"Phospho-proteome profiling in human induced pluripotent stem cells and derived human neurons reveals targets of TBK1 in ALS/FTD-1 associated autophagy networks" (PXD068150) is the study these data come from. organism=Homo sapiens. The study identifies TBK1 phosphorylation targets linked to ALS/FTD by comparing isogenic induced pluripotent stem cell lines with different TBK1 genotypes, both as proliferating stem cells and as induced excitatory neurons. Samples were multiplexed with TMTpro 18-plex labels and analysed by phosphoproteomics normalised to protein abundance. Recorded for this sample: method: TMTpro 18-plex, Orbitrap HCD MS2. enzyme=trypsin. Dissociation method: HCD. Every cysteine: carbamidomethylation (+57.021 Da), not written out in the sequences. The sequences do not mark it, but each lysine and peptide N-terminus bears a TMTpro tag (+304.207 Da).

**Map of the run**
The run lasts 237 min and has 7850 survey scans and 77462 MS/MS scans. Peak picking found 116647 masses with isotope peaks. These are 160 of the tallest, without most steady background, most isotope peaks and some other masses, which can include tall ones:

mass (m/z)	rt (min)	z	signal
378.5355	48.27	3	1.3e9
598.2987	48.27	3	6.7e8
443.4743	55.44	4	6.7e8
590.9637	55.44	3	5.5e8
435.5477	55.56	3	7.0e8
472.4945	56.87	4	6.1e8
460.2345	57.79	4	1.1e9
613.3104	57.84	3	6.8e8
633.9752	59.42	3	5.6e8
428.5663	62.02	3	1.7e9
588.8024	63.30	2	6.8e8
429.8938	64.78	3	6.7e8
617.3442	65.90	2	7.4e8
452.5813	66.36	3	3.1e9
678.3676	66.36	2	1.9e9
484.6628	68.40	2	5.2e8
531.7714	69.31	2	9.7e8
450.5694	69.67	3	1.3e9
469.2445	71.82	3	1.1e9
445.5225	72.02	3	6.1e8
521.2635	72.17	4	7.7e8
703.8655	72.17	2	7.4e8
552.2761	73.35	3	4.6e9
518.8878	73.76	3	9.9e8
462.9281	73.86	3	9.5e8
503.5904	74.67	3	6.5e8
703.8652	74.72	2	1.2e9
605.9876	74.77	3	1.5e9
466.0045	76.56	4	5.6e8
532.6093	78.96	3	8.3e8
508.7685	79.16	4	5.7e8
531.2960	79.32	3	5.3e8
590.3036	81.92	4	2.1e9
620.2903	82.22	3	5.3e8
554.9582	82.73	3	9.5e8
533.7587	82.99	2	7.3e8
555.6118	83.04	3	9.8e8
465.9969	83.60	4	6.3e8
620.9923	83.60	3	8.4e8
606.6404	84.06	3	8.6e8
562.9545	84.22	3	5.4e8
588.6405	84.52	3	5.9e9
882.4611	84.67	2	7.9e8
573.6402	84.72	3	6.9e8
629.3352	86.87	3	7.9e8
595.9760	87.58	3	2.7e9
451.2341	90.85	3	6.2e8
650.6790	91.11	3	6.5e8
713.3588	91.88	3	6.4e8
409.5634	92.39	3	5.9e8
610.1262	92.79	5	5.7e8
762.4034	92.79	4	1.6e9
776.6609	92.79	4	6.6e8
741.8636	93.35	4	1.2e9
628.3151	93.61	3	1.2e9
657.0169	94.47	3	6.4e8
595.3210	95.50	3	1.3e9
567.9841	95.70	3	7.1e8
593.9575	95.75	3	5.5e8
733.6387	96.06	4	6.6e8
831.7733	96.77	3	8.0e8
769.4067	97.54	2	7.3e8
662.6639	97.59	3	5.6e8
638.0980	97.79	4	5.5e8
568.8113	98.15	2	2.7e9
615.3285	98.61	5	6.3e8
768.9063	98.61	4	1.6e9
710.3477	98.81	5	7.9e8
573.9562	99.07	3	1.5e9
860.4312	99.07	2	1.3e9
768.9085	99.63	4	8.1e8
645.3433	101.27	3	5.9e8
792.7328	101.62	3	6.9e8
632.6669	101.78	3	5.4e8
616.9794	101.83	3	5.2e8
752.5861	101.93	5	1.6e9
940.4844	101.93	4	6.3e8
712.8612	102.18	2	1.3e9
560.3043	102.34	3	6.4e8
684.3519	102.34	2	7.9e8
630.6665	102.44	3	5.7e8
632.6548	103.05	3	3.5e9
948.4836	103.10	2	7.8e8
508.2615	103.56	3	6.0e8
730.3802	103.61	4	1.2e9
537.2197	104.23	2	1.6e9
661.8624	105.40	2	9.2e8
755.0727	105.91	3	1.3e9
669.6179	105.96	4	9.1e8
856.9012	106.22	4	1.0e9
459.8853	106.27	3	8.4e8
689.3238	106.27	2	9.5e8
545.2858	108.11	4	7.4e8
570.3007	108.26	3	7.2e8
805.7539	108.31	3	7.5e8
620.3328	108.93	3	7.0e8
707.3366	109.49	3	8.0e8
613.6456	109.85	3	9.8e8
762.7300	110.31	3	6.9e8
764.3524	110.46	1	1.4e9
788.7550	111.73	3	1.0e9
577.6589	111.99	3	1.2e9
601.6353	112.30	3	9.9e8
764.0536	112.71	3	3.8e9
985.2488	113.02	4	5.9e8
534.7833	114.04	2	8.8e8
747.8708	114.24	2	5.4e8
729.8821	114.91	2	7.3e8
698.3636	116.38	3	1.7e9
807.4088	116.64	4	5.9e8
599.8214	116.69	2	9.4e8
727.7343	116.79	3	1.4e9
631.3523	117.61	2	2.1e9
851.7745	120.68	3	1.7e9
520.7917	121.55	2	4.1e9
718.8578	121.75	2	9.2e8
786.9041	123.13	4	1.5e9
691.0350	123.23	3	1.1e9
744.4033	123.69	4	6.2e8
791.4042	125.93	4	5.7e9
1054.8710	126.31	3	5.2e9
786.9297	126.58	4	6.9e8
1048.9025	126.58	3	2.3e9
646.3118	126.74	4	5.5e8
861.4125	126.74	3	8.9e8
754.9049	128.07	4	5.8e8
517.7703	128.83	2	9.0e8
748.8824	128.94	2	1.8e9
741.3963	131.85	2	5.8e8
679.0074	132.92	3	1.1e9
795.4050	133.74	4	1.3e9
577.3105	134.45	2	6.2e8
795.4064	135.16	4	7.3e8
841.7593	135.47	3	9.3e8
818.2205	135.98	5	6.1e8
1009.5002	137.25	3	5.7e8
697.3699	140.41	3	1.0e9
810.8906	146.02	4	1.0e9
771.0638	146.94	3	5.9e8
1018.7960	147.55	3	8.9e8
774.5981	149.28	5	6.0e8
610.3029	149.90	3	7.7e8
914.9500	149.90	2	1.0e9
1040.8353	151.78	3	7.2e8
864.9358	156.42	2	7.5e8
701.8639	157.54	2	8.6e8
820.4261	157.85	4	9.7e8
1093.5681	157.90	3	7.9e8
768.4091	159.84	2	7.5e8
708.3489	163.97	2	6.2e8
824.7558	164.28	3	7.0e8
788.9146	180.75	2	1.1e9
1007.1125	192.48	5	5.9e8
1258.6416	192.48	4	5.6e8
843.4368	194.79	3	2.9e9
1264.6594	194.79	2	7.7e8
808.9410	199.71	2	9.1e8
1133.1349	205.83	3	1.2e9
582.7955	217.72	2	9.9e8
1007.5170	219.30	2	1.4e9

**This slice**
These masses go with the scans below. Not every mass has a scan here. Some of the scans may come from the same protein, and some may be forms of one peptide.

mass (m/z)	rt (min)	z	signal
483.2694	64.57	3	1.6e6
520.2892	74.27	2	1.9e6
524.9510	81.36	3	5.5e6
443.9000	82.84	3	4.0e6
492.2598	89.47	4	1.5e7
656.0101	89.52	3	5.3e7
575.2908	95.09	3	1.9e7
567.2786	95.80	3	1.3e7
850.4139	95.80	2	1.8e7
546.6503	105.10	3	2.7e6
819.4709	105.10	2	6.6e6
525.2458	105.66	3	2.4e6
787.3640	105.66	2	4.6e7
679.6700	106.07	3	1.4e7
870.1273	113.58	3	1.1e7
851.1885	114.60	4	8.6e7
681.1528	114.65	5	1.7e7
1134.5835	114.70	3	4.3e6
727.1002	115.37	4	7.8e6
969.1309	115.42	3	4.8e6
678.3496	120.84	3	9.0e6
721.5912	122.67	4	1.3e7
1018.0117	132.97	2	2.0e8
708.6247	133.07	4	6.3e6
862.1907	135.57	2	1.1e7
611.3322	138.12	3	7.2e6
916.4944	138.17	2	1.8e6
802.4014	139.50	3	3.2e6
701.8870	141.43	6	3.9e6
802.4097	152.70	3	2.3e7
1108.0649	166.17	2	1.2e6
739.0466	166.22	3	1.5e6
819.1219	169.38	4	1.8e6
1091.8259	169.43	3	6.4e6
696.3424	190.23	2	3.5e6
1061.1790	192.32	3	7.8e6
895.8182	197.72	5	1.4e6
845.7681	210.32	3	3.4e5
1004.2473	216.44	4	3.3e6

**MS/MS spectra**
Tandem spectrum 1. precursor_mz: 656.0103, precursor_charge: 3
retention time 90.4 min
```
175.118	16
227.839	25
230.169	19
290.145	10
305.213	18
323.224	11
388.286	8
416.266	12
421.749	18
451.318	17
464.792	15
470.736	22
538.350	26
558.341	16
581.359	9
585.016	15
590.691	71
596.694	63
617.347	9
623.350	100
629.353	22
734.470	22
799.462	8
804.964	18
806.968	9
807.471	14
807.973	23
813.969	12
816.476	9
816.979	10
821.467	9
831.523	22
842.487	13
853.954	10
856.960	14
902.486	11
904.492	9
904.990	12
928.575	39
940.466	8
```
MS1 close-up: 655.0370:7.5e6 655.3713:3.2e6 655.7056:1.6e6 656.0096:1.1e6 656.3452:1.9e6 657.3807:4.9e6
Fragment annotation:
* 451.318 = y1+
* 538.350 = y2+
* 734.470 = y4+
* 831.523 = y5+
* 416.266 = y5++
* 928.575 = y6+
* 464.792 = y6++
* 940.466 = b5-H3PO4+
* 470.736 = b5-H3PO4++
* 623.350 = prec-H3PO4+++
* 305.213 = tag ion
Leading candidate: S[Phospho]RSRS[Phospho]PPPVSK (likely); else SRS[Phospho]RS[Phospho]PPPVSK (unlikely); else S[Phospho]RS[Phospho]RSPPPVSK (unlikely)
Positional isomers that this scan does not fully resolve.
Protein: Serine/arginine-rich splicing factor 2 (SRSF2, Q01130)

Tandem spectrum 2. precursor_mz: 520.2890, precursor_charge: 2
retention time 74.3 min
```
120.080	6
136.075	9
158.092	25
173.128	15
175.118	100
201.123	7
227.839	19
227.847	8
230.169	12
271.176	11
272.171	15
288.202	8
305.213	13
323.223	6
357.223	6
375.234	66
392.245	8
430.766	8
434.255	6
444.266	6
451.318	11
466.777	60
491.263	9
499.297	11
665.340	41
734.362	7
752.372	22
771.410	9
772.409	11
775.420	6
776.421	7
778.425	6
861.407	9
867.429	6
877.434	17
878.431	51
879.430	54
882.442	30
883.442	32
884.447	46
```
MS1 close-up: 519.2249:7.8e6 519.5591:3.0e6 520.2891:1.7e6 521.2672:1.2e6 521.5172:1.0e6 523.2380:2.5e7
Fragment annotation:
* 175.118 = y1+
* 288.202 = y2+
* 375.234 = y3+
* 392.245 = b1+
* 665.340 = b4+
* 752.372 = b5+
* 158.092 = y1-NH3+
* 271.176 = y2-NH3+
* 357.223 = y3-H2O+
* 734.362 = b5-H2O+
* 305.213 = tag ion
Leading candidate: STGDSLR (confident)
Protein: Zinc finger protein 143 (ZNF143, P52747)

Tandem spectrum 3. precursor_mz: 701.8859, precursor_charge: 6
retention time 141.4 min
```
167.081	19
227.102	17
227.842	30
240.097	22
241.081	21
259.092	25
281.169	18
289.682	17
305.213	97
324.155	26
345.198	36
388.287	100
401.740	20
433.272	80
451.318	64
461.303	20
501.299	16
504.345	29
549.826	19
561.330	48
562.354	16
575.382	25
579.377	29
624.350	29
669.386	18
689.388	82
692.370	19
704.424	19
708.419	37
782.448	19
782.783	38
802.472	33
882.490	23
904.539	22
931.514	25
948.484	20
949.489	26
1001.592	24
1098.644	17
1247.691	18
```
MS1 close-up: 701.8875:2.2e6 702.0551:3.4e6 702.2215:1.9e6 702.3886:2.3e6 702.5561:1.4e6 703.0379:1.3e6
Fragment annotation:
* 451.318 = y1+
* 579.377 = y2+
* 708.419 = y3+
* 904.539 = y5+
* 1001.592 = y6+
* 501.299 = y6++
* 1098.644 = y7+
* 549.826 = y7++
* 433.272 = b1+
* 561.330 = b2+
* 689.388 = b3+
* 802.472 = b4+
* 931.514 = b5+
* 882.490 = b10++
* 562.354 = y2-NH3+
* 227.102 = int. PE
* 241.081 = int. EE-H2O
* 259.092 = int. EE
* 324.155 = int. PPE
* 504.345 = int. AK
* 575.382 = int. AAK
* 704.424 = int. EAAK
* 305.213 = tag ion
Leading candidate: QQQLEEEAAKPPEPEKPVS[Phospho]PPPVEQK (probable)
Protein: Nuclear receptor corepressor 1 (NCOR1, O75376)

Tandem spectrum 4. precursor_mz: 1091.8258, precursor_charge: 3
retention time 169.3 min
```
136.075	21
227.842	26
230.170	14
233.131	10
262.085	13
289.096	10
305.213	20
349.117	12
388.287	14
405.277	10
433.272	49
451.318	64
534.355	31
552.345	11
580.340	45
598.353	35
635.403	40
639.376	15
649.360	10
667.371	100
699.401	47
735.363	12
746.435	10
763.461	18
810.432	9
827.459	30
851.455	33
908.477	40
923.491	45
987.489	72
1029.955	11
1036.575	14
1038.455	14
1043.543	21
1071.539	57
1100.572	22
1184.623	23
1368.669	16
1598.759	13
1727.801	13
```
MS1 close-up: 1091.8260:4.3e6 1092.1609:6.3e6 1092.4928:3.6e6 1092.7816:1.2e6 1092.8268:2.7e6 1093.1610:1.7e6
Fragment annotation:
* 451.318 = y1+
* 598.353 = y2+
* 699.401 = y3+
* 827.459 = y4+
* 987.489 = y5+
* 1100.572 = y6+
* 433.272 = b1+
* 580.340 = b2+
* 667.371 = b3+
* 851.455 = b5+
* 908.477 = b6+
* 1071.539 = b7+
* 1184.623 = b8+
* 534.355 = y2-CH4SO+
* 635.403 = y3-CH4SO+
* 763.461 = y4-CH4SO+
* 810.432 = y4-NH3+
* 923.491 = y5-CH4SO+
* 1036.575 = y6-CH4SO+
* 649.360 = b3-H2O+
* 1368.669 = b10-H3PO4+
* 1598.759 = b12-H3PO4+
* 1727.801 = b13-H3PO4+
* 405.277 = a1+
* 552.345 = a2+
* 639.376 = a3+
* 1043.543 = a7+
* 262.085 = int. NM[Oxidation]
* 289.096 = int. CQ
* 349.117 = int. SNM[Oxidation]
* 136.075 = imm. Y
* 305.213 = tag ion
Leading candidate: QFSPSGYLS[Phospho]DTEESNM[Oxidation]ICQTM[Oxidation]K (likely); else QFSPSGYLSDT[Phospho]EESNM[Oxidation]ICQTM[Oxidation]K (unlikely)
Positional isomers that this scan does not fully resolve.
Protein: Centrosomal protein of 152 kDa (CEP152, O94986)

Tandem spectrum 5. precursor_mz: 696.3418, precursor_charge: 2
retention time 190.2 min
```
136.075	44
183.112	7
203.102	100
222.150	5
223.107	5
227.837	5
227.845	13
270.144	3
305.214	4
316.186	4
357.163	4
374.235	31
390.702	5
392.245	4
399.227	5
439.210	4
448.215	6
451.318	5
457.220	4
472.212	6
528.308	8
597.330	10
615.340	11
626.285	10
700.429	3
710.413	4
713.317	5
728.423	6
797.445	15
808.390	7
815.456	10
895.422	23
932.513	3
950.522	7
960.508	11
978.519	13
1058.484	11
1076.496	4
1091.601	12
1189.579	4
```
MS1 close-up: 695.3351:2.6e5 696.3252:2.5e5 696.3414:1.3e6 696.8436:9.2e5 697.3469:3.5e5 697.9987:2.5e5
Fragment annotation:
* 203.102 = y2+
* 316.186 = y3+
* 472.212 = b1+
* 626.285 = b3+
* 713.317 = b4+
* 1076.496 = b7+
* 1189.579 = b8+
* 528.308 = b3-H3PO4+
* 615.340 = b4-H3PO4+
* 728.423 = b5-H3PO4+
* 808.390 = b5-H2O+
* 815.456 = b6-H3PO4+
* 895.422 = b6-H2O+
* 978.519 = b7-H3PO4+
* 1058.484 = b7-H2O+
* 1091.601 = b8-H3PO4+
* 136.075 = imm. Y
* 305.214 = tag ion
Leading candidate: S[Phospho]PGSISYLPS (confident)
Protein: Nuclear receptor corepressor 1 (NCOR1, O75376)

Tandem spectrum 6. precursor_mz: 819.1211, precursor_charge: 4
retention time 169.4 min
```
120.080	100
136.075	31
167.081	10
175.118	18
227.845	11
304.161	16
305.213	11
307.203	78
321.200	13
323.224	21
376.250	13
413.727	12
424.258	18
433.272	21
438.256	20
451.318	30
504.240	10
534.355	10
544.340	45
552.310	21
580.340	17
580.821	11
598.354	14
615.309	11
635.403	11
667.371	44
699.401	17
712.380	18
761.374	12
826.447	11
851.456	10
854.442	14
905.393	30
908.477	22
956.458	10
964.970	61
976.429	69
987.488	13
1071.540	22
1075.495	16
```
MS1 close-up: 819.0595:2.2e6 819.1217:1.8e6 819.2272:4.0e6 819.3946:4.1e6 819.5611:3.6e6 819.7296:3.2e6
Fragment annotation:
* 451.318 = y1+
* 598.354 = y2+
* 699.401 = y3+
* 987.488 = y5+
* 433.272 = b1+
* 580.340 = b2+
* 667.371 = b3+
* 851.456 = b5+
* 908.477 = b6+
* 1071.540 = b7+
* 534.355 = y2-CH4SO+
* 635.403 = y3-CH4SO+
* 120.080 = imm. F
* 136.075 = imm. Y
* 305.213 = tag ion
Leading candidate: QFSPSGYLS[Phospho]DTEESNM[Oxidation]ICQTM[Oxidation]K (unlikely); else QFSPSGYLSDTEES[Phospho]NM[Oxidation]ICQTM[Oxidation]K (unlikely); else QFSPSGYLSDT[Phospho]EESNM[Oxidation]ICQTM[Oxidation]K (unlikely)
Positional isomers that this scan does not fully resolve.
Protein: Centrosomal protein of 152 kDa (CEP152, O94986)

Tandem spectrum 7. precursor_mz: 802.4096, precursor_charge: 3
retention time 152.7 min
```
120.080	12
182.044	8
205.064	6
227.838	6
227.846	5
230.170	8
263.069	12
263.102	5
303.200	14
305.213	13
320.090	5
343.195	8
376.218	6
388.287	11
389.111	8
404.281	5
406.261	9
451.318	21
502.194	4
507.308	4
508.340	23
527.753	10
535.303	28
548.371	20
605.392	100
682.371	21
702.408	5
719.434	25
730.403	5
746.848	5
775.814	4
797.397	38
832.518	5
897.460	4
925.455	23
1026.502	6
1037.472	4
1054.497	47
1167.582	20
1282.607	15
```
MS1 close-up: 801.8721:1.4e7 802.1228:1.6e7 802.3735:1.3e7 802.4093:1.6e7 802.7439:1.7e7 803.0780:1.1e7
Fragment annotation:
* 451.318 = y1+
* 508.340 = y2+
* 605.392 = y3+
* 303.200 = y3++
* 719.434 = y4+
* 832.518 = y5+
* 406.261 = b1+
* 535.303 = b2+
* 682.371 = b3+
* 797.397 = b4+
* 925.455 = b5+
* 1054.497 = b6+
* 1167.582 = b7+
* 1282.607 = b8+
* 702.408 = y4-NH3+
* 1037.472 = b6-NH3+
* 507.308 = a2+
* 897.460 = a5+
* 1026.502 = a6+
* 205.064 = int. M[Oxidation]G
* 263.069 = int. DM[Oxidation]
* 263.102 = int. FD
* 320.090 = int. DM[Oxidation]G
* 120.080 = imm. F
* 305.213 = tag ion
Leading candidate: TEFDQEIDM[Oxidation]GSLNPGK (confident)
Protein: Hexokinase-2 (HK2, P52789)

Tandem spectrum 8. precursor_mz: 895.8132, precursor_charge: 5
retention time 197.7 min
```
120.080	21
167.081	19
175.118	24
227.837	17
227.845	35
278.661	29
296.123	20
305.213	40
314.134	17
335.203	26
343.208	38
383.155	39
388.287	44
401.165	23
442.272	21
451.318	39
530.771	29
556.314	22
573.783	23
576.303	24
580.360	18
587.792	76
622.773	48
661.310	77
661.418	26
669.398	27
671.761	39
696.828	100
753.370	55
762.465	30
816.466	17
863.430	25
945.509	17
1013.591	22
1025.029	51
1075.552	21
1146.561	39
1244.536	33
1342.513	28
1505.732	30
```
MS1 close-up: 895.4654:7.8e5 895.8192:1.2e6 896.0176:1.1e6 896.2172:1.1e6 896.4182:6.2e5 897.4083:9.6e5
Fragment annotation:
* 175.118 = y1+
* 343.208 = y3+
* 1342.513 = y12+
* 671.761 = y12++
* 442.272 = b1+
* 556.314 = b2+
* 278.661 = b2++
* 669.398 = b3+
* 335.203 = b3++
* 816.466 = b4+
* 945.509 = b5+
* 530.771 = b6++
* 587.792 = b7++
* 661.310 = b8++
* 696.828 = b9++
* 1505.732 = b10+
* 753.370 = b10++
* 1244.536 = y12-H3PO4+
* 622.773 = y12-H3PO4++
* 296.123 = int. PSE-H2O
* 314.134 = int. PSE
* 661.418 = int. DLK
* 762.465 = int. TDLK
* 120.080 = imm. F
* 305.213 = tag ion
Leading candidate: HNLFEDNM[Oxidation]ALPSES[Phospho]VSSLTDLKPPTGS[Phospho]NQAS[Phospho]PAR (unlikely); else HNLFEDNM[Oxidation]ALPSESVS[Phospho]SLTDLKPPTGS[Phospho]NQAS[Phospho]PAR (unlikely); else HNLFEDNM[Oxidation]ALPSESVSS[Phospho]LTDLKPPTGS[Phospho]NQAS[Phospho]PAR (unlikely); else HNLFEDNM[Oxidation]ALPS[Phospho]ESVSSLTDLKPPTGS[Phospho]NQAS[Phospho]PAR (unlikely)
Positional isomers that this scan does not fully resolve.
Protein: Protein Niban 1 (NIBAN1, Q9BZQ8), if the peptide is right

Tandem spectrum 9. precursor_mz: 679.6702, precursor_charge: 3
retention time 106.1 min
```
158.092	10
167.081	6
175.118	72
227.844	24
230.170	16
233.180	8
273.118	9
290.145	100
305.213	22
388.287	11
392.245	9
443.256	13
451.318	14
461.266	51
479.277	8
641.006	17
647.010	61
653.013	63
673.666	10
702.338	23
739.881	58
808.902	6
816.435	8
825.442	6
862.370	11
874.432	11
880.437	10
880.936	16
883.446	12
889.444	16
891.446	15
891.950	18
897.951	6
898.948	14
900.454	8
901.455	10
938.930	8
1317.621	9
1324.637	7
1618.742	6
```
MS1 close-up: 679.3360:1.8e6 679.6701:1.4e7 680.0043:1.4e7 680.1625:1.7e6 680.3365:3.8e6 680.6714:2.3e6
Fragment annotation:
* 175.118 = y1+
* 290.145 = y2+
* 702.338 = y6+
* 862.370 = y7+
* 739.881 = y10++
* 392.245 = b1+
* 874.432 = b10++
* 158.092 = y1-NH3+
* 273.118 = y2-NH3+
* 461.266 = b2-H3PO4+
* 825.442 = b10-H3PO4++
* 647.010 = prec-H3PO4+++
* 673.666 = prec-H2O+++
* 305.213 = tag ion
Leading candidate: SS[Phospho]PSKCPSLDDR (probable); else SSPS[Phospho]KCPSLDDR (unlikely)
Positional isomers that this scan does not fully resolve.
Protein: Breast cancer type 1 susceptibility protein (BRCA1, P38398)

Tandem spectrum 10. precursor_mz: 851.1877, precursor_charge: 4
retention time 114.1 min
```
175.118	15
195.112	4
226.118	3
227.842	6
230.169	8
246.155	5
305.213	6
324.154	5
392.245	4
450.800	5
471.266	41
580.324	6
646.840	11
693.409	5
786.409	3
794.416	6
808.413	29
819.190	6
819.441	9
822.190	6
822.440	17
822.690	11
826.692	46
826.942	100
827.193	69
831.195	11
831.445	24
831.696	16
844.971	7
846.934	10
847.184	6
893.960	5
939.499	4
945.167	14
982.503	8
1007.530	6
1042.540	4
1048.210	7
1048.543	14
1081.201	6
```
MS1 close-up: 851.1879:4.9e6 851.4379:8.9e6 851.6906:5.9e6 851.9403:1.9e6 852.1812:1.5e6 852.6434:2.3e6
Fragment annotation:
* 175.118 = y1+
* 246.155 = y2+
* 471.266 = y4+
* 893.960 = y14++
* 392.245 = b1+
* 580.324 = b3+
* 693.409 = b4+
* 1007.530 = b7+
* 646.840 = b9++
* 808.413 = b12++
* 982.503 = b16++
* 844.971 = y14-H3PO4++
* 826.692 = prec-H3PO4++++
* 846.934 = prec-NH3++++
* 324.154 = int. PPE
* 305.213 = tag ion
* 826.942 = prec-H3PO4++++ iso1
* 827.193 = prec-H3PO4++++ iso2
* 847.184 = prec-NH3++++ iso1
Leading candidate: SSTLGQEERPPEPPPGPPSKSS[Phospho]PQAR (likely); else SSTLGQEERPPEPPPGPPSKS[Phospho]SPQAR (unlikely); else SSTLGQEERPPEPPPGPPS[Phospho]KSSPQAR (unlikely)
Positional isomers that this scan does not fully resolve.
Protein: Arf-GAP with Rho-GAP domain, ANK repeat and PH domain-containing protein 3 (ARAP3, Q8WWN8)

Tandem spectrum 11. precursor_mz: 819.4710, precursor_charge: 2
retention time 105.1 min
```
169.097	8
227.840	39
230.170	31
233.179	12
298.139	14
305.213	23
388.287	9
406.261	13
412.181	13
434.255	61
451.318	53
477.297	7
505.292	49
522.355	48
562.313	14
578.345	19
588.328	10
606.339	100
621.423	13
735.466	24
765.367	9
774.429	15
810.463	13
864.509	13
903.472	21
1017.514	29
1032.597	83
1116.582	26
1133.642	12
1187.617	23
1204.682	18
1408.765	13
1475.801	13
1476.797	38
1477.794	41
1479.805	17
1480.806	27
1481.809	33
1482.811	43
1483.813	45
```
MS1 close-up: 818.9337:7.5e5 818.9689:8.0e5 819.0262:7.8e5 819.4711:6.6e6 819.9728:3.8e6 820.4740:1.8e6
Fragment annotation:
* 451.318 = y1+
* 522.355 = y2+
* 621.423 = y3+
* 735.466 = y4+
* 864.509 = y5+
* 1032.597 = y7+
* 1133.642 = y8+
* 1204.682 = y9+
* 434.255 = b1+
* 505.292 = b2+
* 606.339 = b3+
* 774.429 = b5+
* 903.472 = b6+
* 1017.514 = b7+
* 1116.582 = b8+
* 1187.617 = b9+
* 588.328 = b3-H2O+
* 406.261 = a1+
* 477.297 = a2+
* 578.345 = a3+
* 810.463 = prec-H2O++
* 169.097 = int. PA
* 298.139 = int. PAE
* 412.181 = int. PAEN
* 305.213 = tag ion
Leading candidate: EATPAENVAK (confident)
Protein: FAST kinase domain-containing protein 5, mitochondrial (FASTKD5, Q7L8L6)

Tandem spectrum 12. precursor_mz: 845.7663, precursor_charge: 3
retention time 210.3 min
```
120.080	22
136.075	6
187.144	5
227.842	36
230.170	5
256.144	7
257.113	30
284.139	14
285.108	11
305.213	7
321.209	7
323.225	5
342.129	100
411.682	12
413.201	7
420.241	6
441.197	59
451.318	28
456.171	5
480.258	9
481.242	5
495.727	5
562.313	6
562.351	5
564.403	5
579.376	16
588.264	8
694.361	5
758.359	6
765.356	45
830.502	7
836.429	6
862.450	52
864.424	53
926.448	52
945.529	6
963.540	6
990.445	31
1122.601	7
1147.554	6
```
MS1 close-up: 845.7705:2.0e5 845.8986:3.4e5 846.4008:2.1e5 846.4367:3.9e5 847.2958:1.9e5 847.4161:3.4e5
Fragment annotation:
* 451.318 = y1+
* 579.376 = y2+
* 836.429 = y11++
* 420.241 = b1+
* 765.356 = b4+
* 864.424 = b5+
* 1147.554 = b7+
* 562.351 = y2-NH3+
* 963.540 = y6-H2O+
* 441.197 = int. EDVP
* 305.213 = tag ion
Leading candidate: DTEDVPWIT[Phospho]LN[Deamidated]SSIQK (likely)
Protein: Breast cancer type 1 susceptibility protein (BRCA1, P38398), if the peptide is right

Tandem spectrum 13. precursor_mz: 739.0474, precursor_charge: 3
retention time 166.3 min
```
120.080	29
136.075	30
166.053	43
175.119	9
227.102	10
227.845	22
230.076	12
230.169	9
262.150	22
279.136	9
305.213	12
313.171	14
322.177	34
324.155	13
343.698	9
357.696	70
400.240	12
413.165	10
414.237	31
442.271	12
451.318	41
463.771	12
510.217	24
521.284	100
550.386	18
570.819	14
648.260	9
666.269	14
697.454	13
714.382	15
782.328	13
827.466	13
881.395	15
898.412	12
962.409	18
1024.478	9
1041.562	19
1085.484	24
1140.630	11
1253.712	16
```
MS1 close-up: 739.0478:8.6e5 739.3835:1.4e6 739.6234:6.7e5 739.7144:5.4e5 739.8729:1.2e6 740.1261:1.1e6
Fragment annotation:
* 166.053 = y1+
* 279.136 = y2+
* 962.409 = y9+
* 442.271 = b1+
* 322.177 = b3++
* 714.382 = b4+
* 357.696 = b4++
* 827.466 = b5+
* 414.237 = b5++
* 463.771 = b6++
* 1041.562 = b7+
* 521.284 = b7++
* 1140.630 = b8+
* 570.819 = b8++
* 1253.712 = b9+
* 898.412 = y9-CH4SO+
* 313.171 = b3-H2O++
* 227.102 = int. PE
* 324.155 = int. PPE
* 413.165 = int. PEAD
* 510.217 = int. PPEAD
* 305.213 = tag ion
Leading candidate: HSNALVDVLPPEADSSIM[Oxidation] (confident)
Protein: 26S proteasome regulatory subunit 6B (PSMC4, P43686)

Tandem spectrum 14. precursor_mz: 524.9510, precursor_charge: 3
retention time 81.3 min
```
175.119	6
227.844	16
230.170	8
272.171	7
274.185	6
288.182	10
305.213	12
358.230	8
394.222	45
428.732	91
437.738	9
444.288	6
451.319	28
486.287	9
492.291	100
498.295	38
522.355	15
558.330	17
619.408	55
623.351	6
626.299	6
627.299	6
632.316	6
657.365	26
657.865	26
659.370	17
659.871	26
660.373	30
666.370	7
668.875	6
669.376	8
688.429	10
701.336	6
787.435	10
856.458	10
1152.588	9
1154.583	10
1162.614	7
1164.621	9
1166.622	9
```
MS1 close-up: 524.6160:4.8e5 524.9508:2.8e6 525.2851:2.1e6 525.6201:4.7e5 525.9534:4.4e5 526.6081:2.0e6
Fragment annotation:
* 451.319 = y1+
* 522.355 = y2+
* 619.408 = y3+
* 288.182 = b2++
* 787.435 = b4+
* 394.222 = b4++
* 688.429 = y4-H3PO4+
* 558.330 = b2-NH3+
* 856.458 = b5-H3PO4+
* 428.732 = b5-H3PO4++
* 492.291 = prec-H3PO4+++
* 305.213 = tag ion
Leading candidate: RNPDS[Phospho]PAK (confident)
Protein: Small ribosomal subunit protein uS15m (MRPS15, P82914)

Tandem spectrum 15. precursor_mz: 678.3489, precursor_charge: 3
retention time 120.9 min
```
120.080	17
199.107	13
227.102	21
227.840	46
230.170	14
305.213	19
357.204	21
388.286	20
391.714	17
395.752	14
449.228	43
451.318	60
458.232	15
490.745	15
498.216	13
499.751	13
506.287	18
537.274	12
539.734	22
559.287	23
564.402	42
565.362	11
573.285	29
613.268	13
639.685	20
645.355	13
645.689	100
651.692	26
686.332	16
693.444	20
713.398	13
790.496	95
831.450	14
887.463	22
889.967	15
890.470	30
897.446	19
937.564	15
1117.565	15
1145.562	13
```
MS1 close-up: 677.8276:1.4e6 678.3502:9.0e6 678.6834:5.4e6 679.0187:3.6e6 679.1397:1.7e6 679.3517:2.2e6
Fragment annotation:
* 451.318 = y1+
* 564.402 = y2+
* 693.444 = y3+
* 790.496 = y4+
* 395.752 = y4++
* 937.564 = y5+
* 713.398 = b3+
* 357.204 = b3++
* 498.216 = b5++
* 391.714 = b4-H3PO4++
* 897.446 = b5-H3PO4+
* 449.228 = b5-H3PO4++
* 499.751 = b6-H3PO4++
* 539.734 = b6-H2O++
* 1145.562 = b7-H3PO4+
* 573.285 = b7-H3PO4++
* 613.268 = b7-H2O++
* 686.332 = b9-H3PO4++
* 645.689 = prec-H3PO4+++
* 199.107 = int. PE-CO
* 227.102 = int. PE
* 120.080 = imm. F
* 305.213 = tag ion
Leading candidate: RHDS[Phospho]DTFPELK (confident)
Protein: Breast cancer type 1 susceptibility protein (BRCA1, P38398)

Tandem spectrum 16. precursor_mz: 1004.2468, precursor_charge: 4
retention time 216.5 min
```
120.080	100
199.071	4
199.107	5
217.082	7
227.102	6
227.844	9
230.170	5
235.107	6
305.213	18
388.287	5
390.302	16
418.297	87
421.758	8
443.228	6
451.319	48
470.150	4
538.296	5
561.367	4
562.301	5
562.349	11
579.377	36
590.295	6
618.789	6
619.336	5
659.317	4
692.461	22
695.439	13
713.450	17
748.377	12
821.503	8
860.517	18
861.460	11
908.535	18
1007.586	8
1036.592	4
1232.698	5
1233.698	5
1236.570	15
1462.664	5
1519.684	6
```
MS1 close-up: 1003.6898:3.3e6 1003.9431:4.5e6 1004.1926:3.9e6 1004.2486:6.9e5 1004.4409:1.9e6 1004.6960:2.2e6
Fragment annotation:
* 538.296 = y4+
* 1236.570 = y10+
* 618.789 = y10++
* 1462.664 = y12+
* 1519.684 = y13+
* 619.336 = b3+
* 748.377 = b4+
* 861.460 = b5+
* 120.080 = imm. F
* 305.213 = tag ion
Leading candidate: AQDEIPALS[Phospho]VSRPQTGLSFLGPEPEDLEDLYSR (unlikely); else AQDEIPALSVS[Phospho]RPQTGLSFLGPEPEDLEDLYSR (unlikely); else AQDEIPALSVSRPQTGLS[Phospho]FLGPEPEDLEDLYSR (unlikely); else AQDEIPALSVSRPQT[Phospho]GLSFLGPEPEDLEDLYSR (unlikely)
Positional isomers that this scan does not fully resolve.
Protein: 26S proteasome regulatory subunit 6B (PSMC4, P43686), if the peptide is right

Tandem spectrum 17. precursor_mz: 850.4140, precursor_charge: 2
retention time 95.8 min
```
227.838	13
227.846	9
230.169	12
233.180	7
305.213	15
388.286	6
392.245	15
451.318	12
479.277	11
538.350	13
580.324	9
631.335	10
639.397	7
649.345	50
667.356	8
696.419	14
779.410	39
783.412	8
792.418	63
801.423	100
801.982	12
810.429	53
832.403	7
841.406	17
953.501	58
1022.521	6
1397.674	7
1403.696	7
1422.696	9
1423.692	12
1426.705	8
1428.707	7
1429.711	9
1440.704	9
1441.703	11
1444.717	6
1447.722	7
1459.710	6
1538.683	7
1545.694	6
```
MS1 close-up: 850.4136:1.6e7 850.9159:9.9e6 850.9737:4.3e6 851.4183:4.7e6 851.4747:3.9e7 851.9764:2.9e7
Fragment annotation:
* 451.318 = y1+
* 538.350 = y2+
* 639.397 = y3+
* 696.419 = y4+
* 953.501 = y6+
* 392.245 = b1+
* 479.277 = b2+
* 580.324 = b3+
* 1022.521 = y7-H3PO4+
* 649.345 = b4-H3PO4+
* 801.423 = prec-H3PO4++
* 841.406 = prec-H2O++
* 305.213 = tag ion
Leading candidate: SSTS[Phospho]PCGTSK (confident)
Protein: Nuclear receptor corepressor 1 (NCOR1, O75376)

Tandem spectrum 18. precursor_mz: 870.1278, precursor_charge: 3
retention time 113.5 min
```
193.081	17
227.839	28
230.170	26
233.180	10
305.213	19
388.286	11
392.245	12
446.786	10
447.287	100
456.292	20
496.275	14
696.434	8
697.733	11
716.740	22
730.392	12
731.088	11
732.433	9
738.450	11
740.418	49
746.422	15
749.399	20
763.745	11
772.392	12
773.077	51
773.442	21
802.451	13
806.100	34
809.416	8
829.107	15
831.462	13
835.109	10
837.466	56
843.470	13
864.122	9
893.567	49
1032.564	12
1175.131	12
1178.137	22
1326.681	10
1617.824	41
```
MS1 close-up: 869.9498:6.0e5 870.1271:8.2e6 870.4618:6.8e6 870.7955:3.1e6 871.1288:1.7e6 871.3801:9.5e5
Fragment annotation:
* 193.081 = y2+
* 1617.824 = y13+
* 809.416 = y13++
* 392.245 = b1+
* 496.275 = b3++
* 893.567 = b3-H3PO4+
* 447.287 = b3-H3PO4++
* 837.466 = prec-H3PO4+++
* 864.122 = prec-H2O+++
* 305.213 = tag ion
Leading candidate: SKS[Phospho]PPKSPEEEGAVSS (possible)
Protein: Serine/arginine-rich splicing factor 2 (SRSF2, Q01130), if the peptide is right

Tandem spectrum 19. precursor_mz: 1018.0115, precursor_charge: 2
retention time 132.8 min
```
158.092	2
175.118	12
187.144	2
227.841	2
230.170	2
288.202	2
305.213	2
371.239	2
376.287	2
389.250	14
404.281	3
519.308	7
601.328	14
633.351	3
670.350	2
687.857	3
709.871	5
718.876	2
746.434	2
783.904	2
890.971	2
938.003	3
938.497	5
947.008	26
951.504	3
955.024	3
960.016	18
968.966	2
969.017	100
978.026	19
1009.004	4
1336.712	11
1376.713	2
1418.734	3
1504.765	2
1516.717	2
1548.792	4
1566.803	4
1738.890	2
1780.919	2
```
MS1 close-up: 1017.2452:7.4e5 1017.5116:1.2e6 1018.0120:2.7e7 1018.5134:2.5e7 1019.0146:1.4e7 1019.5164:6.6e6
Fragment annotation:
* 175.118 = y1+
* 288.202 = y2+
* 389.250 = y3+
* 601.328 = y5+
* 1516.717 = y12+
* 404.281 = b1+
* 519.308 = b2+
* 633.351 = b3+
* 746.434 = b4+
* 158.092 = y1-NH3+
* 371.239 = y3-H2O+
* 670.350 = y6-H3PO4+
* 1418.734 = y12-H3PO4+
* 709.871 = y12-H3PO4++
* 1336.712 = b9-H3PO4+
* 1548.792 = b11-H3PO4+
* 376.287 = a1+
* 969.017 = prec-H3PO4++
* 1009.004 = prec-H2O++
* 305.213 = tag ion
Leading candidate: VDNLTYRTS[Phospho]PDTLR (probable)
Protein: Serine/arginine-rich splicing factor 2 (SRSF2, Q01130)

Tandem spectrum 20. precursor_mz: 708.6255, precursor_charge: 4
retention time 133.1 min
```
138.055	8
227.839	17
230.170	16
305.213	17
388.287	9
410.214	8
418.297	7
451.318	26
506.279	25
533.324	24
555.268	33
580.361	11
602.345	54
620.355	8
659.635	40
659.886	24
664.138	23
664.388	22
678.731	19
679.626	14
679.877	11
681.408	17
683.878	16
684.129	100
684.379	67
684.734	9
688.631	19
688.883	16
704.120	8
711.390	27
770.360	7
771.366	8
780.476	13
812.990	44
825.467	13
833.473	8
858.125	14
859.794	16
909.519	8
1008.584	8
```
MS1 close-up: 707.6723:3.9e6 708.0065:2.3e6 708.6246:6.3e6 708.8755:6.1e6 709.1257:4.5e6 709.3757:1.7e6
Fragment annotation:
* 451.318 = y1+
* 580.361 = y2+
* 681.408 = y3+
* 780.476 = y4+
* 909.519 = y5+
* 1008.584 = y6+
* 812.990 = y9++
* 418.297 = b1+
* 533.324 = b2+
* 620.355 = b3+
* 664.388 = y3-NH3+
* 602.345 = b3-H2O+
* 555.268 = b7-H3PO4++
* 684.129 = prec-H3PO4++++
* 704.120 = prec-H2O++++
* 305.213 = tag ion
* 684.379 = prec-H3PO4++++ iso1
Leading candidate: LDSPS[Phospho]RS[Phospho]PSKVEVTEK (possible); else LDS[Phospho]PSRS[Phospho]PSKVEVTEK (possible)
Positional isomers that this scan does not fully resolve.
Protein: Phospholipid transfer protein C2CD2L (C2CD2L, O14523)

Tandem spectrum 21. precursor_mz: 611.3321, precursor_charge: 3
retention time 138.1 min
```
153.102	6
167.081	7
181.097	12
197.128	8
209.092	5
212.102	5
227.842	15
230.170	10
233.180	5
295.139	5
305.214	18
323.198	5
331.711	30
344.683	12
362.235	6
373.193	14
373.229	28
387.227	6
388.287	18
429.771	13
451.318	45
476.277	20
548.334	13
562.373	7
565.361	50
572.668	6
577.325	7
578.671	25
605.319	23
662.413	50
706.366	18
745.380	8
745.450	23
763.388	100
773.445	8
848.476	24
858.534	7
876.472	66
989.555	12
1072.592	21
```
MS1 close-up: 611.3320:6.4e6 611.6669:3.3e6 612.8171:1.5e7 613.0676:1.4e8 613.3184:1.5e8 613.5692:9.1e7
Fragment annotation:
* 451.318 = y1+
* 565.361 = y2+
* 662.413 = y3+
* 331.711 = y3++
* 362.235 = b1+
* 476.277 = b2+
* 605.319 = b3+
* 706.366 = b4+
* 763.388 = b5+
* 876.472 = b6+
* 989.555 = b7+
* 548.334 = y2-NH3+
* 323.198 = y3-NH3++
* 745.450 = y4-H3PO4+
* 373.229 = y4-H3PO4++
* 858.534 = y5-H3PO4+
* 429.771 = y5-H3PO4++
* 745.380 = b5-H2O+
* 1072.592 = b8-H3PO4+
* 577.325 = a3+
* 848.476 = a6+
* 578.671 = prec-H3PO4+++
* 212.102 = int. PN
* 305.214 = tag ion
Leading candidate: GNETGLIT[Phospho]PNK (confident)
Protein: Breast cancer type 1 susceptibility protein (BRCA1, P38398)

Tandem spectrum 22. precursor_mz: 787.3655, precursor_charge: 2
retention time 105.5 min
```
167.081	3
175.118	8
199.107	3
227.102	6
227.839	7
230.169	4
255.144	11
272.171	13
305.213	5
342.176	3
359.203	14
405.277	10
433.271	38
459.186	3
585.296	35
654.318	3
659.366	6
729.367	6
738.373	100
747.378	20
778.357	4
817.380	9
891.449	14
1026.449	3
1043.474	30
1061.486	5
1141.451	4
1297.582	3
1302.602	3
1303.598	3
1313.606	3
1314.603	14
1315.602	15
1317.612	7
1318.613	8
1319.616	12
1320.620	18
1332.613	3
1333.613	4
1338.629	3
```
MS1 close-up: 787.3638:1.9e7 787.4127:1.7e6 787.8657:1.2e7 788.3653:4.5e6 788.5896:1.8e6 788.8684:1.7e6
Fragment annotation:
* 175.118 = y1+
* 272.171 = y2+
* 359.203 = y3+
* 585.296 = y5+
* 1141.451 = y9+
* 433.271 = b1+
* 659.366 = b3+
* 255.144 = y2-NH3+
* 342.176 = y3-NH3+
* 654.318 = y6-H3PO4+
* 817.380 = y7-H3PO4+
* 1043.474 = y9-H3PO4+
* 891.449 = b5-H3PO4+
* 405.277 = a1+
* 738.373 = prec-H3PO4++
* 778.357 = prec-H2O++
* 199.107 = int. PE-CO
* 227.102 = int. PE
* 305.213 = tag ion
Leading candidate: QPEYS[Phospho]PESPR (confident)
Protein: Coiled-coil domain-containing protein 86 (CCDC86, Q9H6F5)

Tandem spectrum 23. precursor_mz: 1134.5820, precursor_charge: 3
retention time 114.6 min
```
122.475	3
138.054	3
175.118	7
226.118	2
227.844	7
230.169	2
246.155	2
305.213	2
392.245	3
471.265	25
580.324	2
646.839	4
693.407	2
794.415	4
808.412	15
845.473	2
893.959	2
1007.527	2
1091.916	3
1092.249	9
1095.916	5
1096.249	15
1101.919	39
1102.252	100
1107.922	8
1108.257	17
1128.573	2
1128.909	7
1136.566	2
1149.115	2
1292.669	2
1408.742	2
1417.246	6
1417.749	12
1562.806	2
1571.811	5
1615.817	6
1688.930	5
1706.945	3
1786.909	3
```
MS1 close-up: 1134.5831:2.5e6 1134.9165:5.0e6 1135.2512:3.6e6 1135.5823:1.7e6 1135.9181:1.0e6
Fragment annotation:
* 175.118 = y1+
* 246.155 = y2+
* 471.265 = y4+
* 1786.909 = y14+
* 893.959 = y14++
* 392.245 = b1+
* 580.324 = b3+
* 693.407 = b4+
* 1007.527 = b7+
* 1136.566 = b8+
* 1292.669 = b9+
* 646.839 = b9++
* 1615.817 = b12+
* 808.412 = b12++
* 1688.930 = y14-H3PO4+
* 1149.115 = y19-H3PO4++
* 1417.246 = b22-H3PO4++
* 1101.919 = prec-H3PO4+++
* 1128.573 = prec-H2O+++
* 1128.909 = prec-NH3+++
* 226.118 = int. PQ
* 305.213 = tag ion
* 1102.252 = prec-H3PO4+++ iso1
* 1417.749 = b22-H3PO4++ iso1
Leading candidate: SSTLGQEERPPEPPPGPPSKSS[Phospho]PQAR (likely); else SSTLGQEERPPEPPPGPPS[Phospho]KSSPQAR (unlikely); else SSTLGQEERPPEPPPGPPSKS[Phospho]SPQAR (unlikely)
Positional isomers that this scan does not fully resolve.
Protein: Arf-GAP with Rho-GAP domain, ANK repeat and PH domain-containing protein 3 (ARAP3, Q8WWN8)

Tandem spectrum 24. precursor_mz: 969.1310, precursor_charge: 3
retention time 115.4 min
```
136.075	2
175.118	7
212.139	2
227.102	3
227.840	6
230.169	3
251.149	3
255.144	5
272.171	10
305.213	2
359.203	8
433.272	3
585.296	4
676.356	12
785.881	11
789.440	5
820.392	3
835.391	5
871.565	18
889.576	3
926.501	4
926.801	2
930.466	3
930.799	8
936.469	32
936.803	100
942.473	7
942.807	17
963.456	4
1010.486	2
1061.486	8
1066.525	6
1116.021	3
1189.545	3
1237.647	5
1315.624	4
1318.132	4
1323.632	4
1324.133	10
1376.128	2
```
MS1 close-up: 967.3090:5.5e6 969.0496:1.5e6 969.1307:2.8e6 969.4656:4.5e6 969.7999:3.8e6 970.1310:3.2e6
Relative to scan 22, the neutral mass is about 1331.65 Da heavier. The peaks in common include that scan's b1+, y1+, y2+, y3+ and y5+.
Fragment annotation:
* 175.118 = y1+
* 272.171 = y2+
* 359.203 = y3+
* 585.296 = y5+
* 835.391 = y7+
* 1061.486 = y9+
* 1189.545 = y10+
* 785.881 = y13++
* 433.272 = b1+
* 676.356 = b3+
* 789.440 = b4+
* 926.501 = b5+
* 255.144 = y2-NH3+
* 820.392 = y14-H3PO4++
* 1066.525 = y18-H3PO4++
* 1237.647 = b8-H3PO4+
* 936.469 = prec-H3PO4+++
* 963.456 = prec-NH3+++
* 136.075 = imm. Y
* 305.213 = tag ion
* 936.803 = prec-H3PO4+++ iso1
Leading candidate: QQDLHLES[Phospho]PQRQPEYSPESPR (confident)
Protein: Coiled-coil domain-containing protein 86 (CCDC86, Q9H6F5)

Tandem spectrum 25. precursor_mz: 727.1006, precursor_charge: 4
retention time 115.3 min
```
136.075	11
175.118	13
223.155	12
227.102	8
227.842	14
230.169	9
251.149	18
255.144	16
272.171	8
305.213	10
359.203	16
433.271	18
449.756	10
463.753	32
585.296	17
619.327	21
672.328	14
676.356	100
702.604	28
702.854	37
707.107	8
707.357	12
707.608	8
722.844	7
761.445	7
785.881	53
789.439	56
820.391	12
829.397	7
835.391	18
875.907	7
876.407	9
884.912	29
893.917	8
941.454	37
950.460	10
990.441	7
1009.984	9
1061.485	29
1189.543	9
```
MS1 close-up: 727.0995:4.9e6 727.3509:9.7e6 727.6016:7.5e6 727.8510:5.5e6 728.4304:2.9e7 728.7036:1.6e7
The same neutral mass as scan 24, in a different charge state and at about the same time. The peaks in common include scan 24's y1+, y2+, y3+, y5+, y7+, y9+, y10+ and y13++.
Fragment annotation:
* 175.118 = y1+
* 272.171 = y2+
* 359.203 = y3+
* 585.296 = y5+
* 672.328 = y6+
* 835.391 = y7+
* 1061.485 = y9+
* 1189.543 = y10+
* 785.881 = y13++
* 990.441 = y16++
* 433.271 = b1+
* 676.356 = b3+
* 789.439 = b4+
* 463.753 = b5++
* 255.144 = y2-NH3+
* 820.391 = y14-H3PO4++
* 884.912 = y15-H3PO4++
* 941.454 = y16-H3PO4++
* 1009.984 = y17-H3PO4++
* 619.327 = b8-H3PO4++
* 761.445 = a4+
* 702.604 = prec-H3PO4++++
* 722.844 = prec-NH3++++
* 223.155 = int. LH-CO
* 227.102 = int. PE
* 251.149 = int. LH
* 136.075 = imm. Y
* 305.213 = tag ion
* 702.854 = prec-H3PO4++++ iso1
Leading candidate: QQDLHLES[Phospho]PQRQPEYSPESPR (confident)
Protein: Coiled-coil domain-containing protein 86 (CCDC86, Q9H6F5)

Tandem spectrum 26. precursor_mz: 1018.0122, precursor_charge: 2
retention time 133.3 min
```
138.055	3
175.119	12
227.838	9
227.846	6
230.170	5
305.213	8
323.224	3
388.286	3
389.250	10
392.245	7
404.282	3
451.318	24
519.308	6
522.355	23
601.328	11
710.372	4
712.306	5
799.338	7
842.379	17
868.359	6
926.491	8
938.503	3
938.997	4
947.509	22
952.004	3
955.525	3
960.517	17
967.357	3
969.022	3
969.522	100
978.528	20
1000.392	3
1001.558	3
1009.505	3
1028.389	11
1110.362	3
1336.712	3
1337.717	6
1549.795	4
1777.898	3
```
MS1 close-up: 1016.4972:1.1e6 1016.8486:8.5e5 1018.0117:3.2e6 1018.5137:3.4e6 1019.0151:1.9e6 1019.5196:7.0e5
The same precursor as scan 19. The peaks in common include that scan's b1+, b2+, y1+, y3+ and y5+.
Fragment annotation:
* 175.119 = y1+
* 389.250 = y3+
* 601.328 = y5+
* 404.282 = b1+
* 519.308 = b2+
* 1336.712 = b9-H3PO4+
* 969.022 = prec-H3PO4++
* 1009.505 = prec-NH3++
* 305.213 = tag ion
Leading candidate: VDNLTYRTS[Phospho]PDTLR (likely); else VDNLT[Phospho]YRTSPDTLR (unlikely); else VDNLTYRT[Phospho]SPDTLR (unlikely)
Positional isomers that this scan does not fully resolve.
Protein: Serine/arginine-rich splicing factor 2 (SRSF2, Q01130)

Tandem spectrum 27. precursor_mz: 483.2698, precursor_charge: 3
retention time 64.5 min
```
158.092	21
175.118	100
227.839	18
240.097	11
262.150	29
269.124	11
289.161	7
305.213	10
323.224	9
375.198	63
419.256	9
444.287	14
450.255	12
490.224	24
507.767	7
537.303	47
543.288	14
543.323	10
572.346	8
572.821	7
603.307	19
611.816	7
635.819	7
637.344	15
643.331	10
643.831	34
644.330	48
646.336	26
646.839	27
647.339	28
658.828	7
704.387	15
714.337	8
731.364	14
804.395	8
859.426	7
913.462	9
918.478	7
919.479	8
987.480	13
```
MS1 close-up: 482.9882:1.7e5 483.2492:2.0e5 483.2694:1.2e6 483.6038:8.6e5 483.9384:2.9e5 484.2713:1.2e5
Fragment annotation:
* 175.118 = y1+
* 375.198 = y3+
* 490.224 = y4+
* 603.307 = y5+
* 731.364 = y6+
* 859.426 = y7+
* 987.480 = y8+
* 537.303 = b6++
* 572.821 = b7++
* 637.344 = b8++
* 158.092 = y1-NH3+
* 714.337 = y6-NH3+
* 572.346 = b2-NH3+
* 305.213 = tag ion
Leading candidate: RQQQLDAER (confident)
Protein: Gem-associated protein 8 (GEMIN8, Q9NWZ8)

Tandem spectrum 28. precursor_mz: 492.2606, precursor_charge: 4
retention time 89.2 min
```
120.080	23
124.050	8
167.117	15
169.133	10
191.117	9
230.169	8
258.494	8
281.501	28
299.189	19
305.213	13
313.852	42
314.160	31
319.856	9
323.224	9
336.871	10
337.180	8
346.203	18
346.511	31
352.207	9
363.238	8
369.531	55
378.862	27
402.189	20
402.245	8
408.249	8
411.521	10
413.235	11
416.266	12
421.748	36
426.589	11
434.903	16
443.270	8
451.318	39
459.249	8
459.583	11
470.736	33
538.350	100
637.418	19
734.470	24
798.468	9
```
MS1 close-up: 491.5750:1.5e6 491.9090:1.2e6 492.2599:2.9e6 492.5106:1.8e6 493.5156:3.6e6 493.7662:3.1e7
Fragment annotation:
* 451.318 = y1+
* 538.350 = y2+
* 637.418 = y3+
* 734.470 = y4+
* 416.266 = y5++
* 411.521 = b7+++
* 470.736 = b5-H3PO4++
* 305.213 = tag ion
Leading candidate: S[Phospho]RSRS[Phospho]PPPVSK (possible); else SRS[Phospho]RS[Phospho]PPPVSK (unlikely); else S[Phospho]RS[Phospho]RSPPPVSK (unlikely)
Positional isomers that this scan does not fully resolve.
Protein: Serine/arginine-rich splicing factor 2 (SRSF2, Q01130)

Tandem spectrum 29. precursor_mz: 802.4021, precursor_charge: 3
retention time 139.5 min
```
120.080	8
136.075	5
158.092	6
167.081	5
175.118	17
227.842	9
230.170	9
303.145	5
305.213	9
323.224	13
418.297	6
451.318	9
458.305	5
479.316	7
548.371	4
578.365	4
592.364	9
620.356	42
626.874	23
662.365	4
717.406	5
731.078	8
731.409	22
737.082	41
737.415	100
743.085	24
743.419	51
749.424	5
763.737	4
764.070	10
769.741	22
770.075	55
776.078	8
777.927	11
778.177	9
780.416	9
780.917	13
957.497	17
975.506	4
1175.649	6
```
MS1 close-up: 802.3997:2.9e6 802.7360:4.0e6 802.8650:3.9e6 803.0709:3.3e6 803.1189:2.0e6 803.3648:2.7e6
Fragment annotation:
* 175.118 = y1+
* 479.316 = b6++
* 592.364 = b8++
* 158.092 = y1-NH3+
* 731.409 = y7-H3PO4+
* 957.497 = y9-H3PO4+
* 626.874 = b9-H3PO4++
* 769.741 = prec-H3PO4+++
* 305.213 = tag ion
* 770.075 = prec-H3PO4+++ iso1
Leading candidate: RLGGLRPES[Phospho]PESLTSVS[Phospho]R (possible); else RLGGLRPES[Phospho]PESLTS[Phospho]VSR (unlikely); else RLGGLRPES[Phospho]PES[Phospho]LTSVSR (unlikely); else RLGGLRPES[Phospho]PESLT[Phospho]SVSR (unlikely)
Positional isomers that this scan does not fully resolve.
Protein: Coiled-coil domain-containing protein 86 (CCDC86, Q9H6F5)

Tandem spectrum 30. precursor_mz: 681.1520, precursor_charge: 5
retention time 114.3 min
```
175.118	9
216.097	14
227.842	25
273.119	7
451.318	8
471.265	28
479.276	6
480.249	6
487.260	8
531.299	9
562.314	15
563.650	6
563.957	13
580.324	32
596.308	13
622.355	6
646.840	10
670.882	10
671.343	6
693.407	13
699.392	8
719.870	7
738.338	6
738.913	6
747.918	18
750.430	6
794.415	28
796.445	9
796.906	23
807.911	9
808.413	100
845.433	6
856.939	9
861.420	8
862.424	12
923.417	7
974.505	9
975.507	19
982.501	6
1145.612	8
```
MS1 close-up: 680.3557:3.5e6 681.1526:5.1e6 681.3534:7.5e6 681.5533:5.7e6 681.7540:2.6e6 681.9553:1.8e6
Fragment annotation:
* 175.118 = y1+
* 471.265 = y4+
* 671.343 = y9++
* 719.870 = y10++
* 480.249 = y10+++
* 796.906 = y12++
* 845.433 = y13++
* 563.957 = y13+++
* 596.308 = y14+++
* 479.276 = b2+
* 580.324 = b3+
* 693.407 = b4+
* 750.430 = b5+
* 646.840 = b9++
* 808.413 = b12++
* 856.939 = b13++
* 982.501 = b16++
* 622.355 = y9-H3PO4++
* 670.882 = y10-H3PO4++
* 699.392 = y11-H3PO4++
* 747.918 = y12-H3PO4++
* 796.445 = y13-H3PO4++
* 562.314 = b3-H2O+
Leading candidate: SSTLGQEERPPEPPPGPPSKSS[Phospho]PQAR (likely); else SSTLGQEERPPEPPPGPPS[Phospho]KSSPQAR (unlikely); else SSTLGQEERPPEPPPGPPSKS[Phospho]SPQAR (unlikely)
Positional isomers that this scan does not fully resolve.
Protein: Arf-GAP with Rho-GAP domain, ANK repeat and PH domain-containing protein 3 (ARAP3, Q8WWN8)

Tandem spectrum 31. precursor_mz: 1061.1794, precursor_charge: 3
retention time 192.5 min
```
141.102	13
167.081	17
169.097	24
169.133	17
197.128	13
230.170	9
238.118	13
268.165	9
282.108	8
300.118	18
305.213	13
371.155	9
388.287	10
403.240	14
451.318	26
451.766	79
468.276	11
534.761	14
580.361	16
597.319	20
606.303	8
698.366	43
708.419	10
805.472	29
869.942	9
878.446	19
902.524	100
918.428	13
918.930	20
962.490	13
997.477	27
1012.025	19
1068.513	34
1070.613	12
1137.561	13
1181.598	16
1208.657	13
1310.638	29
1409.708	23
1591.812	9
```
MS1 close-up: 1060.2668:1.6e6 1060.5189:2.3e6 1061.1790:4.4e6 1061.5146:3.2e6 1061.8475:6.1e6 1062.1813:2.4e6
Fragment annotation:
* 451.318 = y1+
* 580.361 = y2+
* 708.419 = y3+
* 805.472 = y4+
* 403.240 = y4++
* 902.524 = y5+
* 451.766 = y5++
* 1070.613 = y7+
* 468.276 = b1+
* 597.319 = b2+
* 698.366 = b3+
* 997.477 = b6+
* 1068.513 = b7+
* 1181.598 = b8+
* 1310.638 = b9+
* 1409.708 = b10+
* 1591.812 = b12-H3PO4+
* 141.102 = int. PA-CO
* 169.097 = int. PA
* 282.108 = int. PSD-H2O
* 300.118 = int. PSD
* 371.155 = int. PSDA
* 305.213 = tag ion
Leading candidate: YETPSDAIEVIS[Phospho]PASS[Phospho]PAPPQEK (likely); else YETPSDAIEVIS[Phospho]PAS[Phospho]SPAPPQEK (unlikely); else YETPSDAIEVISPAS[Phospho]S[Phospho]PAPPQEK (unlikely)
Positional isomers that this scan does not fully resolve.
Protein: Nuclear receptor corepressor 1 (NCOR1, O75376)

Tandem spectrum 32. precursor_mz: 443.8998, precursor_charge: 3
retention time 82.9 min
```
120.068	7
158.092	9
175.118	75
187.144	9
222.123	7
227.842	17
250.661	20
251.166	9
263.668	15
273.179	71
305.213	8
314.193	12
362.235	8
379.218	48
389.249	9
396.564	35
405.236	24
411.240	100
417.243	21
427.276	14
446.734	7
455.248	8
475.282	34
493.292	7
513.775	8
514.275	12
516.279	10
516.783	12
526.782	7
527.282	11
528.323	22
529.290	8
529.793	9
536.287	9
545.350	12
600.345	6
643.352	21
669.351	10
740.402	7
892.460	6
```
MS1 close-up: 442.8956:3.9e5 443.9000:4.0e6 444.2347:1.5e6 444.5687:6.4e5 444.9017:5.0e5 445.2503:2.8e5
Fragment annotation:
* 175.118 = y1+
* 545.350 = y4+
* 273.179 = y4++
* 379.218 = y6++
* 158.092 = y1-NH3+
* 314.193 = y2-NH3+
* 427.276 = y3-NH3+
* 528.323 = y4-NH3+
* 643.352 = y5-NH3+
* 740.402 = y6-NH3+
* 475.282 = b2-H3PO4+
* 411.240 = prec-H3PO4+++
* 305.213 = tag ion
Leading candidate: TS[Phospho]PDTLRR (likely); else T[Phospho]SPDTLRR (unlikely)
Positional isomers that this scan does not fully resolve.
Protein: Serine/arginine-rich splicing factor 2 (SRSF2, Q01130)

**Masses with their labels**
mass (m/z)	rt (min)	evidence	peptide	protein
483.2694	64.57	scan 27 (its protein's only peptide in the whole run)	RQQQLDAER	GEMIN8 (rests on one peptide)
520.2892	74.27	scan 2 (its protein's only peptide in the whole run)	STGDSLR	ZNF143 (rests on one peptide)
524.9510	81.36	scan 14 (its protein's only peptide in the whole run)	RNPDS[Phospho]PAK	MRPS15 (rests on one peptide)
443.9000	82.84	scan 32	TS[Phospho]PDTLRR (site uncertain)	SRSF2
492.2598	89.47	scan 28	S[Phospho]RSRS[Phospho]PPPVSK (site uncertain)	SRSF2
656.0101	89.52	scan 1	S[Phospho]RSRS[Phospho]PPPVSK (site uncertain)	SRSF2
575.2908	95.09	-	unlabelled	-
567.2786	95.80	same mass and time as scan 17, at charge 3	SSTS[Phospho]PCGTSK	NCOR1
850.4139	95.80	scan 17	SSTS[Phospho]PCGTSK	NCOR1
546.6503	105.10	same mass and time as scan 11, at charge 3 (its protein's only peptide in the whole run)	EATPAENVAK	FASTKD5 (rests on one peptide)
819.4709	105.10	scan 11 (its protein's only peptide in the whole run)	EATPAENVAK	FASTKD5 (rests on one peptide)
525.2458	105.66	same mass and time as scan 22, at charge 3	QPEYS[Phospho]PESPR	CCDC86
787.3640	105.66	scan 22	QPEYS[Phospho]PESPR	CCDC86
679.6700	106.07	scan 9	SS[Phospho]PSKCPSLDDR (site uncertain)	BRCA1
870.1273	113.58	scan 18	SKS[Phospho]PPKSPEEEGAVSS (uncertain)	SRSF2, if the peptide is right
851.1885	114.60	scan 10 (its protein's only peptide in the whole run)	SSTLGQEERPPEPPPGPPSKSS[Phospho]PQAR (site uncertain)	ARAP3 (rests on one peptide)
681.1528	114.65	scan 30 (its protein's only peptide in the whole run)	SSTLGQEERPPEPPPGPPSKSS[Phospho]PQAR (site uncertain)	ARAP3 (rests on one peptide)
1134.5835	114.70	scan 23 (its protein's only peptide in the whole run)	SSTLGQEERPPEPPPGPPSKSS[Phospho]PQAR (site uncertain)	ARAP3 (rests on one peptide)
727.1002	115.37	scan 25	QQDLHLES[Phospho]PQRQPEYSPESPR	CCDC86
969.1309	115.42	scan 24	QQDLHLES[Phospho]PQRQPEYSPESPR	CCDC86
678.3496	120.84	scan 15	RHDS[Phospho]DTFPELK	BRCA1
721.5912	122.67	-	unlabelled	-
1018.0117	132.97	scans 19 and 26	VDNLTYRTS[Phospho]PDTLR	SRSF2
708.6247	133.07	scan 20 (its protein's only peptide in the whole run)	LDSPS[Phospho]RS[Phospho]PSKVEVTEK (site uncertain)	C2CD2L (rests on one peptide)
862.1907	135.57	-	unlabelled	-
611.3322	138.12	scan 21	GNETGLIT[Phospho]PNK	BRCA1
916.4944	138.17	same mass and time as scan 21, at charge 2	GNETGLIT[Phospho]PNK	BRCA1
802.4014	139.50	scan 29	RLGGLRPES[Phospho]PESLTSVS[Phospho]R (site uncertain)	CCDC86
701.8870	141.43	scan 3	QQQLEEEAAKPPEPEKPVS[Phospho]PPPVEQK	NCOR1
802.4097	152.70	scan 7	TEFDQEIDM[Oxidation]GSLNPGK	HK2
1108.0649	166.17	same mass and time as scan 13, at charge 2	HSNALVDVLPPEADSSIM[Oxidation]	PSMC4
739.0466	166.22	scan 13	HSNALVDVLPPEADSSIM[Oxidation]	PSMC4
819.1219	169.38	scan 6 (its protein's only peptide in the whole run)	QFSPSGYLS[Phospho]DTEESNM[Oxidation]ICQTM[Oxidation]K (site uncertain)	CEP152 (rests on one peptide)
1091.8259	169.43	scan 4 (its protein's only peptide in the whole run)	QFSPSGYLS[Phospho]DTEESNM[Oxidation]ICQTM[Oxidation]K (site uncertain)	CEP152 (rests on one peptide)
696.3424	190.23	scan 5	S[Phospho]PGSISYLPS	NCOR1
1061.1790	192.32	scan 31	YETPSDAIEVIS[Phospho]PASS[Phospho]PAPPQEK (site uncertain)	NCOR1
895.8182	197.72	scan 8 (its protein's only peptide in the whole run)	HNLFEDNM[Oxidation]ALPSES[Phospho]VSSLTDLKPPTGS[Phospho]NQAS[Phospho]PAR (only a guess)	NIBAN1, if the peptide is right (rests on one peptide)
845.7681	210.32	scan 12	DTEDVPWIT[Phospho]LN[Deamidated]SSIQK (uncertain)	BRCA1, if the peptide is right
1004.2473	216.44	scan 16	AQDEIPALS[Phospho]VSRPQTGLSFLGPEPEDLEDLYSR (only a guess)	PSMC4, if the peptide is right

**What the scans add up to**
- Scans 1, 19, 26, 28 and 32: 3 peptides of Serine/arginine-rich splicing factor 2 (SRSF2, Q01130). These scans cover residues 18-32 and 187-197 of its 221 residues. Scan 18 may belong here too.
- Scans 3, 5, 17 and 31: 4 peptides of Nuclear receptor corepressor 1 (NCOR1, O75376). These scans cover residues 206-231, 989-998, 1966-1988 and 2184-2193 of its 2440 residues.
- Scans 9, 15 and 21: 3 peptides of Breast cancer type 1 susceptibility protein (BRCA1, P38398). These scans cover residues 691-701, 960-970 and 1496-1507 of its 1863 residues. Scan 12 may belong here too.
- Scans 22, 24, 25 and 29: 3 peptides of Coiled-coil domain-containing protein 86 (CCDC86, Q9H6F5). These scans cover residues 10-27 and 95-115 of its 360 residues.